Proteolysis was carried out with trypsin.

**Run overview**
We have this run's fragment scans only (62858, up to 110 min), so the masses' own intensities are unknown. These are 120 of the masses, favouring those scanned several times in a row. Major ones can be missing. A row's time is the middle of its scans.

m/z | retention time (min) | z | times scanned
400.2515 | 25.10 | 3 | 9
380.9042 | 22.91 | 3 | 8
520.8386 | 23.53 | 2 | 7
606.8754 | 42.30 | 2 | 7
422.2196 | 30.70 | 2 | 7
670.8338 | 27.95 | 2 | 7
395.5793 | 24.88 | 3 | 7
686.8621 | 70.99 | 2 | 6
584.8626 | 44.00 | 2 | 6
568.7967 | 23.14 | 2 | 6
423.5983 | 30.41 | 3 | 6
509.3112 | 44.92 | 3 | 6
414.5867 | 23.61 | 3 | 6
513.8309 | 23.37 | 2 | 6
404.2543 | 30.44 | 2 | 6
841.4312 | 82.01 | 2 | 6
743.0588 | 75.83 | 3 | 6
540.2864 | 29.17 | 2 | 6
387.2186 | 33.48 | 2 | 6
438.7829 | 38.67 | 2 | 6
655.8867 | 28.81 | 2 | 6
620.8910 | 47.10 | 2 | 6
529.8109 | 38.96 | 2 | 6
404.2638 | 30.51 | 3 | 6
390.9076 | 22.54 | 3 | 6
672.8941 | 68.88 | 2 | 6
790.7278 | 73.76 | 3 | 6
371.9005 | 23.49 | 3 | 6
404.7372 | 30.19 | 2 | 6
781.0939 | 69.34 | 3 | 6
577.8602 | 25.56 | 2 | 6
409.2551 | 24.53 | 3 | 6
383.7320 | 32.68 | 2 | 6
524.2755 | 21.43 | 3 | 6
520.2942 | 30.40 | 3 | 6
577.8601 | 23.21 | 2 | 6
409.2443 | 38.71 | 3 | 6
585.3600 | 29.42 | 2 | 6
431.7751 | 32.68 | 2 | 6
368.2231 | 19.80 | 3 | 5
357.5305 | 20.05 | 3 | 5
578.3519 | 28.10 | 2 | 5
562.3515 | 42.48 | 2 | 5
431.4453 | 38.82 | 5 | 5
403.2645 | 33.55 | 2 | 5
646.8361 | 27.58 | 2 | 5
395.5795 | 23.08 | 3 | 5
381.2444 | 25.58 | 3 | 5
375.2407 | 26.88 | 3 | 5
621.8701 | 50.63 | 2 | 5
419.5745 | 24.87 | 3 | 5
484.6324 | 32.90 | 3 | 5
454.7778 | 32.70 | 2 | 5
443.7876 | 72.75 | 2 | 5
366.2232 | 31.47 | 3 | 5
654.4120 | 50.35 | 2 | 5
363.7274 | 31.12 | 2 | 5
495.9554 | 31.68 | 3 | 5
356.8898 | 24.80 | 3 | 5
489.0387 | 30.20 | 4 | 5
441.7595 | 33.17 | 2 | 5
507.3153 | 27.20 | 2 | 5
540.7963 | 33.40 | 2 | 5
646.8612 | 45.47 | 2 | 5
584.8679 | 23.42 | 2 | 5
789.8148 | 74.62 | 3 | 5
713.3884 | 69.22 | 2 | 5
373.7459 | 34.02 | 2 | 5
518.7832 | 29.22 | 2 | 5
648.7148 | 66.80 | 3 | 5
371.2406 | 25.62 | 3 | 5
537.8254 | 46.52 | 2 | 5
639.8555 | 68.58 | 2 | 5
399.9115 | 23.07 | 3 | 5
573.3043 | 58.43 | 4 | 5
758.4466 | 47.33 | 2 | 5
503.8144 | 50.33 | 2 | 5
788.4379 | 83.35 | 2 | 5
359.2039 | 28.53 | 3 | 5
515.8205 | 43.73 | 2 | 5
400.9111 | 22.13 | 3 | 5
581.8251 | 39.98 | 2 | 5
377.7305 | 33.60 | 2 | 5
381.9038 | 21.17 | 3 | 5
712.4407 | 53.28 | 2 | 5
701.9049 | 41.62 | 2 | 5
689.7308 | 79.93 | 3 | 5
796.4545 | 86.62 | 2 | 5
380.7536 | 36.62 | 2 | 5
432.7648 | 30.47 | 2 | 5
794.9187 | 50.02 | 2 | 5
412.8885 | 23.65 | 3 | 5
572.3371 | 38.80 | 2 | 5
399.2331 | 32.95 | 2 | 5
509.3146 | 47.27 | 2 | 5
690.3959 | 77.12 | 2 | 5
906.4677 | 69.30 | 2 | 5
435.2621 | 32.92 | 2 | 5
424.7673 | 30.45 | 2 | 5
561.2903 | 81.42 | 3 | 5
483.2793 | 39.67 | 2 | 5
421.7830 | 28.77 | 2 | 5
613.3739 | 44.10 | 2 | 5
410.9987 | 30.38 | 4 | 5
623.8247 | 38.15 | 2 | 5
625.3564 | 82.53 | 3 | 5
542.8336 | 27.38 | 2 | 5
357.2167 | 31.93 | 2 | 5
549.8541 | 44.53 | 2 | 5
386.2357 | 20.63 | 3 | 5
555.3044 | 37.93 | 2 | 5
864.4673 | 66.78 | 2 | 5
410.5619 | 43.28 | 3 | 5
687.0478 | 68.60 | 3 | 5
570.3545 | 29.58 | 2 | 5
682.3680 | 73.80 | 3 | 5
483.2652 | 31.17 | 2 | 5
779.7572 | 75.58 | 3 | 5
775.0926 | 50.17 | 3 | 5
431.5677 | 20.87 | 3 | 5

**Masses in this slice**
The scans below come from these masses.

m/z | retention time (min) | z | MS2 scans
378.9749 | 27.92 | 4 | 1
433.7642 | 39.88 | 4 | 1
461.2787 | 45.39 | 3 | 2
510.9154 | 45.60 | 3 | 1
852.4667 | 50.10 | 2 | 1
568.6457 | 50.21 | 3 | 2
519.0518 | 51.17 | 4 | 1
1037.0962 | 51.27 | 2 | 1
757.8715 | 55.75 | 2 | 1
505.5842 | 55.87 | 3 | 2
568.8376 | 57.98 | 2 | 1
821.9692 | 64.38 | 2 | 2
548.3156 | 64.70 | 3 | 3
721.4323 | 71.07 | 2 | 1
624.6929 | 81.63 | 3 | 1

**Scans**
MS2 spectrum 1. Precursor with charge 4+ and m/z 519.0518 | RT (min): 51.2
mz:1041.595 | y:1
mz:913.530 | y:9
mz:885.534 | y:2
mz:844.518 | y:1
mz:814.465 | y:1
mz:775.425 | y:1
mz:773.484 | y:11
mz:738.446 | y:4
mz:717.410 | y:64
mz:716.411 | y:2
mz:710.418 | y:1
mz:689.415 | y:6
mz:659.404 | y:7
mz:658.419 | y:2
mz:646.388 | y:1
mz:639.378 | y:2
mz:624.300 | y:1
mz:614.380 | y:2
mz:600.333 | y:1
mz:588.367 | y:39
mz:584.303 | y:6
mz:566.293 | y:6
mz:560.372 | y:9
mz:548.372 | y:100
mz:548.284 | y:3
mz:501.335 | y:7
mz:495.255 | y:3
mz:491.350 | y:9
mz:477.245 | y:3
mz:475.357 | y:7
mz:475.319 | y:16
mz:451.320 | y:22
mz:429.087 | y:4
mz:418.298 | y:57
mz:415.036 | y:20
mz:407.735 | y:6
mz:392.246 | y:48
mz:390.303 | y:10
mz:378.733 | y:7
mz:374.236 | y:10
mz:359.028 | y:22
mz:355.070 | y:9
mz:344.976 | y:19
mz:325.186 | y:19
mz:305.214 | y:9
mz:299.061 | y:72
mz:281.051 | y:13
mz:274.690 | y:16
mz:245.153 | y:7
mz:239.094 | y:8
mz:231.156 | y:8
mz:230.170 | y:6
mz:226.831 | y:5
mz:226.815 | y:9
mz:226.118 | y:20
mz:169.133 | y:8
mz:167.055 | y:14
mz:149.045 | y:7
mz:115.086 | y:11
Identified fragments:
451.320 → y1+ +K(tmtpro)
548.372 → y2+ +P
274.690 → y2++
773.484 → y4+ +PQ
844.518 → y5+ +A
392.246 → b1+ +(tmtpro)-S
588.367 → b3+ +PV
717.410 → b4+ +E
814.465 → b5+ +P
913.530 → b6+ +V
1041.595 → b7+ +Q
658.419 → y3-H2O+
659.404 → y3-NH3+
378.733 → y4-NH3++
560.372 → a3+
689.415 → a4+
885.534 → a6+
226.118 → int. PQ
325.186 → int. PVQ
584.303 → int. PVQSTA
305.214 → tag ion
Likeliest peptide: (tmtpro)-SPVEPVQSTAPQPK(tmtpro)
Confidence: 99%
Alternatives: none close

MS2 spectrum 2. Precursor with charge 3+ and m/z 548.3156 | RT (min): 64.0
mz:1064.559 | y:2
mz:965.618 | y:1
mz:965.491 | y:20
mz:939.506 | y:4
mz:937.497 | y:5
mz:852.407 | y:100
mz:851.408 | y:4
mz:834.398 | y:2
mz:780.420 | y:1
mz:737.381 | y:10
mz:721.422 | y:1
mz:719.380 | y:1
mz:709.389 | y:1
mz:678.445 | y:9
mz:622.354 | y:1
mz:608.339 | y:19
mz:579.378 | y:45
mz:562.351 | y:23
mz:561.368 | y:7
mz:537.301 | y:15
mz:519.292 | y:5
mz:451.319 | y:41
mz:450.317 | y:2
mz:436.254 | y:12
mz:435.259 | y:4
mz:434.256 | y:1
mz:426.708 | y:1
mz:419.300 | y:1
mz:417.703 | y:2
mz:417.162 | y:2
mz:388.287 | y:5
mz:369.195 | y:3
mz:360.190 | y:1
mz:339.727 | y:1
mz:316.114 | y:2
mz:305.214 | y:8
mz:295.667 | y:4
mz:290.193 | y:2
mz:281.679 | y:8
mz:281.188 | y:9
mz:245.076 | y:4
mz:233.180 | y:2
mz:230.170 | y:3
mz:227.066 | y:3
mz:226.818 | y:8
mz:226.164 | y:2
Identified fragments:
451.319 → y1+ +K(tmtpro)
226.164 → y1++
579.378 → y2+ +Q
290.193 → y2++
678.445 → y3+ +V
339.727 → y3++
436.254 → b1+ +(tmtpro)-M
537.301 → b2+ +T
608.339 → b3+ +A
737.381 → b4+ +E
852.407 → b5+ +D
965.491 → b6+ +L
1064.559 → b7+ +V
561.368 → y2-H2O+
562.351 → y2-NH3+
281.679 → y2-NH3++
519.292 → b2-H2O+
834.398 → b5-H2O+
709.389 → a4+
937.497 → a6+
227.066 → int. ED-H2O
245.076 → int. ED
316.114 → int. AED
417.162 → int. TAED
305.214 → tag ion
Likeliest peptide: (tmtpro)-MTAEDLVQK(tmtpro)
Confidence: 99%
Alternatives: none close

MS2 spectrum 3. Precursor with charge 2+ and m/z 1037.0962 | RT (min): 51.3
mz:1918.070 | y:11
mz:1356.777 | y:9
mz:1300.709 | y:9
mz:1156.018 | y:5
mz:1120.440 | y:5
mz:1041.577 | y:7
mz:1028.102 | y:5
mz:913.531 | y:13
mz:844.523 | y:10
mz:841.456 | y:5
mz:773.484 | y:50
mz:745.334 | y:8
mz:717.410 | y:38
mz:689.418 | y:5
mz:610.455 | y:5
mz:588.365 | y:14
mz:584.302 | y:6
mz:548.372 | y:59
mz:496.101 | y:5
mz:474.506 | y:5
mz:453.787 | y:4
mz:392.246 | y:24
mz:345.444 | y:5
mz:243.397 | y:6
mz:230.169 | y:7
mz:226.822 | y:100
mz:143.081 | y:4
The same neutral mass as scan 1, in a different charge state and at about the same time. Shared peaks include that scan's b1+, b3+, b4+, b6+, y2+, y4+ and y5+.
Identified fragments:
548.372 → y2+ +PK(tmtpro)
773.484 → y4+ +PQ
844.523 → y5+ +A
1356.777 → y10+
392.246 → b1+ +(tmtpro)-S
588.365 → b3+ +PV
717.410 → b4+ +E
913.531 → b6+ +PV
1300.709 → b10+
689.418 → a4+
584.302 → int. PVQSTA
Likeliest peptide: (tmtpro)-SPVEPVQSTAPQPK(tmtpro)
Confidence: 99%
Alternatives: none close

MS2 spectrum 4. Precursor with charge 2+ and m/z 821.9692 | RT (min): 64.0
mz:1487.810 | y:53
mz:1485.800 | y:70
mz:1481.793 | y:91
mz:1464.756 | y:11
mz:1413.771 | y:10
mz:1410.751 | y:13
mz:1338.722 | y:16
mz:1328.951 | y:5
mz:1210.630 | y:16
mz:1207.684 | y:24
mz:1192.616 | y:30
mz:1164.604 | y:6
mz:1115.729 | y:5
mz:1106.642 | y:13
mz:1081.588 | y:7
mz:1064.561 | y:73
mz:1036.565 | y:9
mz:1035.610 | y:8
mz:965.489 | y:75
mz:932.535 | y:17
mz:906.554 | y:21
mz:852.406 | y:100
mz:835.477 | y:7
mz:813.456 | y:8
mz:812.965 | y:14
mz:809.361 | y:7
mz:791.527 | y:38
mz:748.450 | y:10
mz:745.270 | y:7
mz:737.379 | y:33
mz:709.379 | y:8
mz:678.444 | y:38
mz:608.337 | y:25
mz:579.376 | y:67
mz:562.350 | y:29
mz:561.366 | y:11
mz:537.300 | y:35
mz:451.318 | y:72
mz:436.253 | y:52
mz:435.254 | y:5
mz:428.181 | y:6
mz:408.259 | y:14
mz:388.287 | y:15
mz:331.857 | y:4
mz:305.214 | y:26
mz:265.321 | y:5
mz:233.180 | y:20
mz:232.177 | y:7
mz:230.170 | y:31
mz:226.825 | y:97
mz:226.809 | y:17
Same neutral mass as scan 2, at another charge and at about the same time. Recurring here: that scan's b3+, b4+, b5+, b6+, b7+, y1+, y2+ and y3+.
Identified fragments:
451.318 → y1+ +K(tmtpro)
579.376 → y2+ +Q
678.444 → y3+ +V
791.527 → y4+ +L
906.554 → y5+ +D
1106.642 → y7+ +AE
1207.684 → y8+ +T
436.253 → b1+ +(tmtpro)-M
537.300 → b2+ +T
608.337 → b3+ +A
737.379 → b4+ +E
852.406 → b5+ +D
965.489 → b6+ +L
1064.561 → b7+ +V
1192.616 → b8+ +Q
561.366 → y2-H2O+
562.350 → y2-NH3+
408.259 → a1+
709.379 → a4+
1036.565 → a7+
812.965 → precursor-H2O++
813.456 → precursor-NH3++
305.214 → tag ion
Likeliest peptide: (tmtpro)-MTAEDLVQK(tmtpro)
Confidence: 99%
Alternatives: none close

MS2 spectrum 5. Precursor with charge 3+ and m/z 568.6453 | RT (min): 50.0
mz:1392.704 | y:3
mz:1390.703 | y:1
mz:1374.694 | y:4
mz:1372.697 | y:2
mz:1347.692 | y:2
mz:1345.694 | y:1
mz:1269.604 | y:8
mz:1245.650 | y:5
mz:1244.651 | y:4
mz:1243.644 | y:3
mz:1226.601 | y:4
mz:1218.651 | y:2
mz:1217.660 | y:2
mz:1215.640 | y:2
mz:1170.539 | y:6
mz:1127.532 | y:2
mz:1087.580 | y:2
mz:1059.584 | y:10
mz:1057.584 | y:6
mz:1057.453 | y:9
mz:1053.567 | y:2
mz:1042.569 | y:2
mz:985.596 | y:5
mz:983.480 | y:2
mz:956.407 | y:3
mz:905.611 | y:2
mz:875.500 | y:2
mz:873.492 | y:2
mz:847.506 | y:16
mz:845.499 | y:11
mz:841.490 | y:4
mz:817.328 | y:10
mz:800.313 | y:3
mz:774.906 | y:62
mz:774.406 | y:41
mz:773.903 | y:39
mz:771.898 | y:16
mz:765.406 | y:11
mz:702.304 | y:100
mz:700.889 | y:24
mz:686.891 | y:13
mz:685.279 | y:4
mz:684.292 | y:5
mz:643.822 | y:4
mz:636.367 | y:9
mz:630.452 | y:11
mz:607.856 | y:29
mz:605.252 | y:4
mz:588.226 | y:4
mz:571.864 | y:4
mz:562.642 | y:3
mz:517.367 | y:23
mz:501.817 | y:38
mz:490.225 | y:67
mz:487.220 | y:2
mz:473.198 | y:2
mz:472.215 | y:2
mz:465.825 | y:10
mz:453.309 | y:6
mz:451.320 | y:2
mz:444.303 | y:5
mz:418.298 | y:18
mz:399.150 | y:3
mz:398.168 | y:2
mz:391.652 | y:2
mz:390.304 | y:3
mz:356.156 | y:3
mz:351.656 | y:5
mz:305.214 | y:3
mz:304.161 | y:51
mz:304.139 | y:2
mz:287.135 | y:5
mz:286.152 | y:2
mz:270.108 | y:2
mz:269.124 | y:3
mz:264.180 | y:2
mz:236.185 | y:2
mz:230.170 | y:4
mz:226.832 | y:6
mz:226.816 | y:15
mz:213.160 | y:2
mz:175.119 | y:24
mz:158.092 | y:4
Identified fragments:
175.119 → y1+ +R
304.161 → y2+ +E
490.225 → y4+ +GE
605.252 → y5+ +D
702.304 → y6+ +P
351.656 → y6++
817.328 → y7+ +D
487.220 → y8++ +R
643.822 → y11++ +VLT
418.298 → b1+ +(tmtpro)-I
517.367 → b2+ +V
630.452 → b3+ +L
444.303 → b5++ +TR
501.817 → b6++ +D
607.856 → b8++ +PD
636.367 → b9++ +G
700.889 → b10++ +E
765.406 → b11++ +E
158.092 → y1-NH3+
286.152 → y2-H2O+
287.135 → y2-NH3+
472.215 → y4-H2O+
473.198 → y4-NH3+
588.226 → y5-NH3+
684.292 → y6-H2O+
685.279 → y6-NH3+
800.313 → y7-NH3+
956.407 → y8-NH3+
1057.453 → y9-NH3+
1170.539 → y10-NH3+
1269.604 → y11-NH3+
985.596 → b6-NH3+
390.304 → a1+
562.642 → precursor-H2O+++
213.160 → int. VL
270.108 → int. PDG
399.150 → int. PDGE
305.214 → tag ion
Likeliest peptide: (tmtpro)-IVLTRDPDGEER
Confidence: 99%
Alternatives: none close

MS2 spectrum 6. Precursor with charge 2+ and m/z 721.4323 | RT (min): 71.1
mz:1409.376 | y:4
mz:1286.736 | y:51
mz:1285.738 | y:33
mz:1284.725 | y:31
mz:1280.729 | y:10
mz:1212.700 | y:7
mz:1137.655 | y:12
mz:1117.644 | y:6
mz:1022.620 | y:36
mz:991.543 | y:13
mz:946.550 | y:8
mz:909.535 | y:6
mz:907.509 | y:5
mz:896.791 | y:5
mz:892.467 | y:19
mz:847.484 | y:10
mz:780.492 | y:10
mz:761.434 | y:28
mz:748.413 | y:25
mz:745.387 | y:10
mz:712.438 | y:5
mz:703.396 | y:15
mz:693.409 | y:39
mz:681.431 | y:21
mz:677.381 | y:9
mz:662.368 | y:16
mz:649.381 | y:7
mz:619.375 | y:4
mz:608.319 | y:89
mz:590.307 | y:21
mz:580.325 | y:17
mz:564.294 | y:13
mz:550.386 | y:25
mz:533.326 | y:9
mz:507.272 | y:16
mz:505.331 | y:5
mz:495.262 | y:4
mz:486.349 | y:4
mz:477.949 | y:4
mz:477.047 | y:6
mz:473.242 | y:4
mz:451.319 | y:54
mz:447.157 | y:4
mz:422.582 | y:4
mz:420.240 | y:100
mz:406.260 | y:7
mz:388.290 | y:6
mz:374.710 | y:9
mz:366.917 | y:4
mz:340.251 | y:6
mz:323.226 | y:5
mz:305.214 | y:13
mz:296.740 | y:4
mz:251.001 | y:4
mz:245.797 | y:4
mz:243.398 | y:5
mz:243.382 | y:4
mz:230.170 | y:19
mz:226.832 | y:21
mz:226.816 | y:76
Identified fragments:
451.319 → y1+ +K(tmtpro)
550.386 → y2+ +V
681.431 → y3+ +M
780.492 → y4+ +V
909.535 → y5+ +E
1022.620 → y6+ +L
420.240 → b1+ +(tmtpro)-N(deam)
533.326 → b2+ +L
662.368 → b3+ +E
761.434 → b4+ +V
892.467 → b5+ +M
991.543 → b6+ +V
505.331 → a2+
473.242 → int. LEVM
305.214 → tag ion
Likeliest peptide: (tmtpro)-N(deam)LEVMVK(tmtpro)
Confidence: 99%
Alternatives: none close

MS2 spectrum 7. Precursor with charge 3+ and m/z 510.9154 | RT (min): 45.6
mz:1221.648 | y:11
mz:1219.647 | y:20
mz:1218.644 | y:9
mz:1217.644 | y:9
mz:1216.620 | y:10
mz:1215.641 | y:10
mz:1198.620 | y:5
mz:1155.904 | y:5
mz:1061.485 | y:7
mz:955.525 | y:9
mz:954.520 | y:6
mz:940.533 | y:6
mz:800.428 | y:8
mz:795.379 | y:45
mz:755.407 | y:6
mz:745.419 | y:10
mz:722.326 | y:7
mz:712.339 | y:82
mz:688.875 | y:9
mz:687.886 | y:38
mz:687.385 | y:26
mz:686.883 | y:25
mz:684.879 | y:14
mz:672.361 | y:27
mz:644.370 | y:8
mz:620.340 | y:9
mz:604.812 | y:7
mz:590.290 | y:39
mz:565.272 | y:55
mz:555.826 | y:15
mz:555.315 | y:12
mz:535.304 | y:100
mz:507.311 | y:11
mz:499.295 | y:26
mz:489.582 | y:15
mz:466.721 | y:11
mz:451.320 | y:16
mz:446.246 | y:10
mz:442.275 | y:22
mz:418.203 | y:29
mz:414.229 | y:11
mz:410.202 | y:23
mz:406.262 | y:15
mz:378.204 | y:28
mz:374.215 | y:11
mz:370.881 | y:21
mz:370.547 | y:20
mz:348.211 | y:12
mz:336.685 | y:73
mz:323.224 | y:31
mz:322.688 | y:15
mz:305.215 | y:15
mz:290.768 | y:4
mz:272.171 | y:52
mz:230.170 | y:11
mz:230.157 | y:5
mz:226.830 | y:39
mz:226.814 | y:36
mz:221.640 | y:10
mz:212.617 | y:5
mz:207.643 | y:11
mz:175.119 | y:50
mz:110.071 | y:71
Identified fragments:
175.119 → y1+ +R
418.203 → y4+ +GAD
565.272 → y5+ +F
712.339 → y6+ +F
406.262 → b1+ +(tmtpro)-T
535.304 → b2+ +E
672.361 → b3+ +H
336.685 → b3++
410.202 → b4++ +M(ox)
795.379 → y7-CH4SO+
1061.485 → y9-CH4SO+
507.311 → a2+
644.370 → a3+
489.582 → precursor-CH4SO+++
110.071 → imm(H)
305.215 → tag ion
Likeliest peptide: (tmtpro)-TEHM(ox)FFGADR
Confidence: 99%
Alternatives: none close

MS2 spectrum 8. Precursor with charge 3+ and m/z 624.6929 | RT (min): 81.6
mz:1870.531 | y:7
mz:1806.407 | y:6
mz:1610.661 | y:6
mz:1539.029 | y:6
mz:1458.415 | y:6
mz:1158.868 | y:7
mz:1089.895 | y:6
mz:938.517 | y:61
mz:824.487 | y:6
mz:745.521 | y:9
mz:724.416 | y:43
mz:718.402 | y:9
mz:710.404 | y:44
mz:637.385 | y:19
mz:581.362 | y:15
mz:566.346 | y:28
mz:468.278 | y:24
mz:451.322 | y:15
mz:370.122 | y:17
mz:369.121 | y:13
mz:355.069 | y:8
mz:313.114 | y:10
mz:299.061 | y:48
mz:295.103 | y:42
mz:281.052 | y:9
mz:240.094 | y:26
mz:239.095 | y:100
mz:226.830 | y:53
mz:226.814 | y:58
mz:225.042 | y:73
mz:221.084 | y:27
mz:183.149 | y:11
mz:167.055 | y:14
Identified fragments:
451.322 → y1+ +K(tmtpro)
566.346 → y2+ +D
637.385 → y3+ +A
724.416 → y4+ +S
468.278 → b1+ +(tmtpro)-Y
581.362 → b2+ +L
710.404 → b3+ +E
938.517 → b5+ +ID
Likeliest peptide: (tmtpro)-YLEIDPLSADK(tmtpro)
Confidence: 99%
Alternatives: none close

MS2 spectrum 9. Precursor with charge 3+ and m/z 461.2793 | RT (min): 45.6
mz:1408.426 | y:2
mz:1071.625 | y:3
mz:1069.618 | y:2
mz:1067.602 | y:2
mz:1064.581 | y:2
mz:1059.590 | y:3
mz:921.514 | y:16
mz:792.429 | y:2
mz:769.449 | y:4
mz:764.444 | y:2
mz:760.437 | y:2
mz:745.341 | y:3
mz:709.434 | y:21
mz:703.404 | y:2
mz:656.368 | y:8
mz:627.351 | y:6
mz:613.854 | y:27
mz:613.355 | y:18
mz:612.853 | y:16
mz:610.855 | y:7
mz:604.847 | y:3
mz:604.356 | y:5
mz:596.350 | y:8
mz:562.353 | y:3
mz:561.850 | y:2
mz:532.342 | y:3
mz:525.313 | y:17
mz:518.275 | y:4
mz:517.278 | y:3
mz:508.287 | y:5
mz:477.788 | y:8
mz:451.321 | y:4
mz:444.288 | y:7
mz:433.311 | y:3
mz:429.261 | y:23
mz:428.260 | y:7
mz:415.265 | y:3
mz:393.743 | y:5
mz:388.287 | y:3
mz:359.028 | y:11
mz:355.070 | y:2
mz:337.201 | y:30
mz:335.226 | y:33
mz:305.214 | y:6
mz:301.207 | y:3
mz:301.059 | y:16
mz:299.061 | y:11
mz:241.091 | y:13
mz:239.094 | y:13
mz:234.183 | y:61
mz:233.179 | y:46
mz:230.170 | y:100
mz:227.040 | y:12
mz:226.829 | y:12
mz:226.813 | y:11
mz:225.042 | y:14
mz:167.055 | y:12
Identified fragments:
428.260 → y4+
525.313 → y5+ +P
596.350 → y6+ +A
709.434 → y7+ +L
921.514 → y9+ +PD
337.201 → b3++ +(tmtpro)-RPD
393.743 → b4++ +L
429.261 → b5++ +A
477.788 → b6++ +P
604.356 → b9++ +PVG
508.287 → y5-NH3+
656.368 → b3-NH3+
769.449 → b4-NH3+
305.214 → tag ion
Likeliest peptide: (tmtpro)-RPDLAPPVGR
Confidence: 99%
Alternatives: none close

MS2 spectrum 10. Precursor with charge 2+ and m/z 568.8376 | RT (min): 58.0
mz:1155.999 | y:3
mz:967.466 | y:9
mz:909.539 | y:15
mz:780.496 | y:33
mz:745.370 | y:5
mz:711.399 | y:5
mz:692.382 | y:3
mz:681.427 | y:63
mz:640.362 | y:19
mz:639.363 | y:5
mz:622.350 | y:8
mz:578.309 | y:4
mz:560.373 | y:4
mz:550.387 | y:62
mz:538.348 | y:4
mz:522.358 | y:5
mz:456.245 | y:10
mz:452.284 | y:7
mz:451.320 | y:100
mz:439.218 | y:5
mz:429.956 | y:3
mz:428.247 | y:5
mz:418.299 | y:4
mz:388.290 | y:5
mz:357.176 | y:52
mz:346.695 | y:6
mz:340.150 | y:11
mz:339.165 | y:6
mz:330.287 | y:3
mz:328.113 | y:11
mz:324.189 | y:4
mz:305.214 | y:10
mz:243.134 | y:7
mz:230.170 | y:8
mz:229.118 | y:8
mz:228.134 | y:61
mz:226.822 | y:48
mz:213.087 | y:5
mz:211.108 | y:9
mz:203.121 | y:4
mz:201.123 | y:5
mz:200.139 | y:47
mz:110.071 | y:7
Compared with scan 6, this peptide measures about 305.19 Da lighter. Shared peaks include scan 6's y1+, y2+, y3+, y4+ and y5+. Shifted by that mass: scan 6's b2+ to 228.134, b3+ to 357.176, b4+ to 456.245.
Identified fragments:
451.320 → y1+ +K(tmtpro)
550.387 → y2+ +V
681.427 → y3+ +M
780.496 → y4+ +V
909.539 → y5+ +E
228.134 → b2+ +NL
357.176 → b3+ +E
456.245 → b4+ +V
211.108 → b2-NH3+
339.165 → b3-H2O+
340.150 → b3-NH3+
439.218 → b4-NH3+
200.139 → a2+
428.247 → a4+
201.123 → int. EV-CO
229.118 → int. EV
243.134 → int. LE
305.214 → tag ion
Likeliest peptide: NLEVMVK(tmtpro)
Confidence: 99%
Alternatives: none close

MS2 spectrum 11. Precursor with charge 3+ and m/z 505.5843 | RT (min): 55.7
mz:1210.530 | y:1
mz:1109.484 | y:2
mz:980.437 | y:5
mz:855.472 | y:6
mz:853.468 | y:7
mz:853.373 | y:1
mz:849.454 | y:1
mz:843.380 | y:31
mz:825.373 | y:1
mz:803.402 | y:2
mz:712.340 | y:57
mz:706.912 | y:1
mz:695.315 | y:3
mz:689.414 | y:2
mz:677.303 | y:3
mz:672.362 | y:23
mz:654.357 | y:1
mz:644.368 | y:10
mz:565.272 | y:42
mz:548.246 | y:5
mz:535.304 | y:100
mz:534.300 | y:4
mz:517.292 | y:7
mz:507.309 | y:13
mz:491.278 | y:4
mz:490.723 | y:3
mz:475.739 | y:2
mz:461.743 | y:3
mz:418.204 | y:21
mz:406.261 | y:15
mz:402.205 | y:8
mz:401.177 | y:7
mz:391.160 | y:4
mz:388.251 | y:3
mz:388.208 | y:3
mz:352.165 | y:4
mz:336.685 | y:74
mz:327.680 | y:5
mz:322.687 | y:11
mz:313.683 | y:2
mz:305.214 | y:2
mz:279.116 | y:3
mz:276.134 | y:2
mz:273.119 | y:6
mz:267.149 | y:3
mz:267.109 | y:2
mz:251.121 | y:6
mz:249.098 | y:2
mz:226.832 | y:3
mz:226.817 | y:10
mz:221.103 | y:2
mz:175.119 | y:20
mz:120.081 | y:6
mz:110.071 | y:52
Compared with scan 7, the neutral mass is about 15.99 Da lighter. The peaks in common include that scan's b1+, b2+, b3+, b3++, y1+, y4+, y5+ and y6+. Moved by the same mass, divided by the ion's charge: scan 7's b4++ to 402.205.
Identified fragments:
175.119 → y1+ +R
418.204 → y4+ +GAD
565.272 → y5+ +F
712.340 → y6+ +F
843.380 → y7+ +M
980.437 → y8+ +H
490.723 → y8++
1109.484 → y9+ +E
406.261 → b1+ +(tmtpro)-T
535.304 → b2+ +E
672.362 → b3+ +H
336.685 → b3++
803.402 → b4+ +M
402.205 → b4++
475.739 → b5++ +F
273.119 → y2-NH3+
401.177 → y4-NH3+
548.246 → y5-NH3+
695.315 → y6-NH3+
825.373 → y7-H2O+
517.292 → b2-H2O+
654.357 → b3-H2O+
327.680 → b3-H2O++
507.309 → a2+
644.368 → a3+
249.098 → int. EH-H2O
251.121 → int. MF-CO
267.109 → int. EH
276.134 → int. FGA
279.116 → int. MF
352.165 → int. FFG
391.160 → int. FGAD
110.071 → imm(H)
120.081 → imm(F)
305.214 → tag ion
Likeliest peptide: (tmtpro)-TEHMFFGADR
Confidence: 99%
Alternatives: none close

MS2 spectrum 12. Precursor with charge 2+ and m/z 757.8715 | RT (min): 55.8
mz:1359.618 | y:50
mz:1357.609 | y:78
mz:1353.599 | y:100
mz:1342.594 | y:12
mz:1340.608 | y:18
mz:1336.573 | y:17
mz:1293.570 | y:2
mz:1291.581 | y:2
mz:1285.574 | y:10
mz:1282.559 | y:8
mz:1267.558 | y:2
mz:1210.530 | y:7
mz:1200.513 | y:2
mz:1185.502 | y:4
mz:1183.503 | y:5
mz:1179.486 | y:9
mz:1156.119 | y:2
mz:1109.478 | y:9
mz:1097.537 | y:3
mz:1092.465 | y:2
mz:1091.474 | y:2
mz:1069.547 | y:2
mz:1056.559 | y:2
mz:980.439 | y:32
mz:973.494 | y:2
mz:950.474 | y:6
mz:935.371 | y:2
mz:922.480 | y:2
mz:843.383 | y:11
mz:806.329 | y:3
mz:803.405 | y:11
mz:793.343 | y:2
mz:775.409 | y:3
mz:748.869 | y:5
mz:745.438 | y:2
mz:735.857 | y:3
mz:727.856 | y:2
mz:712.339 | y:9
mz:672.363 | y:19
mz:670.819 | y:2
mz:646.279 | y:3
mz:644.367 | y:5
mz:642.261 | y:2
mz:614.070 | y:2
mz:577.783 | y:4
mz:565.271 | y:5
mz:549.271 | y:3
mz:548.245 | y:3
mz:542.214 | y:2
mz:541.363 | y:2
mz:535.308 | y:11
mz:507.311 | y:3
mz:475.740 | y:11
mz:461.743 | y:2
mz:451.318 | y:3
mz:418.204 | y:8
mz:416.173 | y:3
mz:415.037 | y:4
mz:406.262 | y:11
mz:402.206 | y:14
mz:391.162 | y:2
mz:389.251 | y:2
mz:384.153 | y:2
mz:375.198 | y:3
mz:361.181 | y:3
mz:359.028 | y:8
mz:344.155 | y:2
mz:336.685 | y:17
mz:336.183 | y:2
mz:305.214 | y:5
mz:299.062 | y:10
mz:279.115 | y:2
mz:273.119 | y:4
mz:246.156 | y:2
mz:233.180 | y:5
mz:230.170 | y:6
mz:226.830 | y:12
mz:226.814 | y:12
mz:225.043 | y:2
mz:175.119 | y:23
Same neutral mass as scan 11, in a different charge state and at about the same time. The peaks in common include that scan's b5++, y1+, y4+, y5+, y6+, y7+, y8+ and y9+.
Identified fragments:
175.119 → y1+ +R
361.181 → y3+ +AD
418.204 → y4+ +G
565.271 → y5+ +F
712.339 → y6+ +F
843.383 → y7+ +M
980.439 → y8+ +H
1109.478 → y9+ +E
406.262 → b1+ +(tmtpro)-T
535.308 → b2+ +E
672.363 → b3+ +H
803.405 → b4+ +M
950.474 → b5+ +F
475.740 → b5++
1097.537 → b6+ +F
549.271 → b6++
577.783 → b7++ +G
1340.608 → b9+ +AD
670.819 → b9++
273.119 → y2-NH3+
344.155 → y3-NH3+
548.245 → y5-NH3+
1091.474 → y9-H2O+
1092.465 → y9-NH3+
507.311 → a2+
644.367 → a3+
775.409 → a4+
922.480 → a5+
1069.547 → a6+
748.869 → precursor-H2O++
391.162 → int. FGAD
416.173 → int. HMF
305.214 → tag ion
Likeliest peptide: (tmtpro)-TEHMFFGADR
Confidence: 99%
Alternatives: none close

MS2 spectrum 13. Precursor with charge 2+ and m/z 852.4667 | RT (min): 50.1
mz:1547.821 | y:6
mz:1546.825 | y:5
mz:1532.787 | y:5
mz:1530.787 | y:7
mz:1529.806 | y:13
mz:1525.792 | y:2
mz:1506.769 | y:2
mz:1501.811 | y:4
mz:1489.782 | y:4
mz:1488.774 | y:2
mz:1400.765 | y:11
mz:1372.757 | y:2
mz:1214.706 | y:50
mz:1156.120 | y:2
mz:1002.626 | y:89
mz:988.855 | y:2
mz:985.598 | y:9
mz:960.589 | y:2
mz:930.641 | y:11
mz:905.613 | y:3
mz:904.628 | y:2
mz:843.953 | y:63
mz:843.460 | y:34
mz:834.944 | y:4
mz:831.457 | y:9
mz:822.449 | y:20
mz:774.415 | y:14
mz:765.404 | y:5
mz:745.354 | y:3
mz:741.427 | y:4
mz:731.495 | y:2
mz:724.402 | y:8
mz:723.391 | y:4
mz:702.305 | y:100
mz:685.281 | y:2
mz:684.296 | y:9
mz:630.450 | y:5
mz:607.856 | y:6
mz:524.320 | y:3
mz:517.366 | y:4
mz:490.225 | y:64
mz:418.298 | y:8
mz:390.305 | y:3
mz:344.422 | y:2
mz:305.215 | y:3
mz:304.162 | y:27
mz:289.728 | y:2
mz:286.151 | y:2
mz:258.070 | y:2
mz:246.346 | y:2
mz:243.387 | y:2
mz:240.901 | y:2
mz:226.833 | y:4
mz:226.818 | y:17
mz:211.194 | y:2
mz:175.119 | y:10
The same neutral mass as scan 5, at another charge and at about the same time. Shared peaks include scan 5's b2+, b3+, b8++, b11++, y1+, y2+, y4+ and y6+.
Identified fragments:
175.119 → y1+ +R
304.162 → y2+ +E
490.225 → y4+ +GE
702.305 → y6+ +PD
418.298 → b1+ +(tmtpro)-I
517.366 → b2+ +V
630.450 → b3+ +L
731.495 → b4+ +T
1002.626 → b6+ +RD
1214.706 → b8+ +PD
607.856 → b8++
1400.765 → b10+ +GE
1529.806 → b11+ +E
765.404 → b11++
286.151 → y2-H2O+
684.296 → y6-H2O+
685.281 → y6-NH3+
985.598 → b6-NH3+
390.305 → a1+
1501.811 → a11+
843.460 → precursor-H2O++
843.953 → precursor-NH3++
305.215 → tag ion
Likeliest peptide: (tmtpro)-IVLTRDPDGEER
Confidence: 99%
Alternatives: none close

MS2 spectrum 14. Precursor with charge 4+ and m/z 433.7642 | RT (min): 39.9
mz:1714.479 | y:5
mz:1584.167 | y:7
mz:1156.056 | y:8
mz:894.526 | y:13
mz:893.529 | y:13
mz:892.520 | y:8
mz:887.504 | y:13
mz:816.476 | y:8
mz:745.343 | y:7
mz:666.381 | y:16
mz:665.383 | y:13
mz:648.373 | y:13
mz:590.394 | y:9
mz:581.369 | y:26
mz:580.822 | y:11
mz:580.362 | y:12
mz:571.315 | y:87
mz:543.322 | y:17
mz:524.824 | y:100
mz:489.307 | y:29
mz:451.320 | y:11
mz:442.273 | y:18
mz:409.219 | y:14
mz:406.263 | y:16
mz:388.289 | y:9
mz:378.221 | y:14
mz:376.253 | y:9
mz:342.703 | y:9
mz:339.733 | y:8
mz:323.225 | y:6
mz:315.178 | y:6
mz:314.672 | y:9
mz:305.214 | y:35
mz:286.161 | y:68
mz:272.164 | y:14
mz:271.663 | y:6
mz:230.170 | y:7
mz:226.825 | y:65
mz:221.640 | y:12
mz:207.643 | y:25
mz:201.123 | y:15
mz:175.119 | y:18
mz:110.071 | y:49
Identified fragments:
175.119 → y1+ +R
339.733 → y3++ +AK(tmtpro)
226.825 → y3+++
489.307 → y6++ +VAE
524.824 → y7++ +A
581.369 → y8++ +I
571.315 → b2+ +(tmtpro)-EH
286.161 → b2++
342.703 → b3++ +I
378.221 → b4++ +A
590.394 → y2-NH3+
406.263 → a1+
543.322 → a2+
110.071 → imm(H)
305.214 → tag ion
Likeliest peptide: (tmtpro)-EHIAVAEAK(tmtpro)R
Confidence: 90%
Alternatives: none close

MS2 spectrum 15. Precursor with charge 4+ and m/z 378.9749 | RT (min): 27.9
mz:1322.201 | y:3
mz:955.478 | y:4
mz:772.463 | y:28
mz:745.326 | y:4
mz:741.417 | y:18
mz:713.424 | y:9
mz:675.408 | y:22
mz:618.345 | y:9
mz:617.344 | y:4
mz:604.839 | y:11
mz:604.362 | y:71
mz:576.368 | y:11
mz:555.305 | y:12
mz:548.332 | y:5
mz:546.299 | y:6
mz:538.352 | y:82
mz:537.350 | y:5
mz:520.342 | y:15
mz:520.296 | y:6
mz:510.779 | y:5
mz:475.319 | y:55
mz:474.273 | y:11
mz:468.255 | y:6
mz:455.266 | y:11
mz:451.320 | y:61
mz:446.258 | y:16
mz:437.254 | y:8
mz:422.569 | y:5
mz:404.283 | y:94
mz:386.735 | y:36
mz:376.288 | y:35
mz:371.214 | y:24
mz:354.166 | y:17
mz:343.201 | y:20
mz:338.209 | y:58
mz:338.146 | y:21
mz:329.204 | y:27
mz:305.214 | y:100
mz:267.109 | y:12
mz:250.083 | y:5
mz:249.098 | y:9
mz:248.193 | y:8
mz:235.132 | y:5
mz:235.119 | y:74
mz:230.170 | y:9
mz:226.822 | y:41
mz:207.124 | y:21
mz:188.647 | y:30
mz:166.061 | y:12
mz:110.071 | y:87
Identified fragments:
451.320 → y1+ +K(tmtpro)
538.352 → y2+ +S
675.408 → y3+ +H
338.209 → y3++
772.463 → y4+ +P
386.735 → y4++
455.266 → y5++ +H
555.305 → y7++ +AE
404.283 → b1+ +(tmtpro)-V
475.319 → b2+ +A
604.362 → b3+ +E
741.417 → b4+ +H
371.214 → b4++
520.342 → y2-H2O+
329.204 → y3-H2O++
446.258 → y5-H2O++
510.779 → y6-H2O++
546.299 → y7-H2O++
376.288 → a1+
576.368 → a3+
713.424 → a4+
207.124 → int. HP-CO
235.119 → int. HP
249.098 → int. EH-H2O
267.109 → int. EH
338.146 → int. AEH
110.071 → imm(H)
305.214 → tag ion
Likeliest peptide: (tmtpro)-VAEHPHSK(tmtpro)
Confidence: 99%
Alternatives: none close

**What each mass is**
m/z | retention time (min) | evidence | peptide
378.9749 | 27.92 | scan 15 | (tmtpro)-VAEHPHSK(tmtpro)
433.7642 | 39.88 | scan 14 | (tmtpro)-EHIAVAEAK(tmtpro)R
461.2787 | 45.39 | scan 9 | (tmtpro)-RPDLAPPVGR
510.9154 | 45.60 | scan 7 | (tmtpro)-TEHM(ox)FFGADR
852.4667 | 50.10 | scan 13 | (tmtpro)-IVLTRDPDGEER
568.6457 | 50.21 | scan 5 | (tmtpro)-IVLTRDPDGEER
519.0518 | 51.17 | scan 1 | (tmtpro)-SPVEPVQSTAPQPK(tmtpro)
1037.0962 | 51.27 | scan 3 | (tmtpro)-SPVEPVQSTAPQPK(tmtpro)
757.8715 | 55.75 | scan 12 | (tmtpro)-TEHMFFGADR
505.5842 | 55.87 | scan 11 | (tmtpro)-TEHMFFGADR
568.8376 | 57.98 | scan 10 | NLEVMVK(tmtpro)
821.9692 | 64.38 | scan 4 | (tmtpro)-MTAEDLVQK(tmtpro)
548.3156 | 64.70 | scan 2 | (tmtpro)-MTAEDLVQK(tmtpro)
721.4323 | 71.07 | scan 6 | (tmtpro)-N(deam)LEVMVK(tmtpro)
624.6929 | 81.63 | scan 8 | (tmtpro)-YLEIDPLSADK(tmtpro)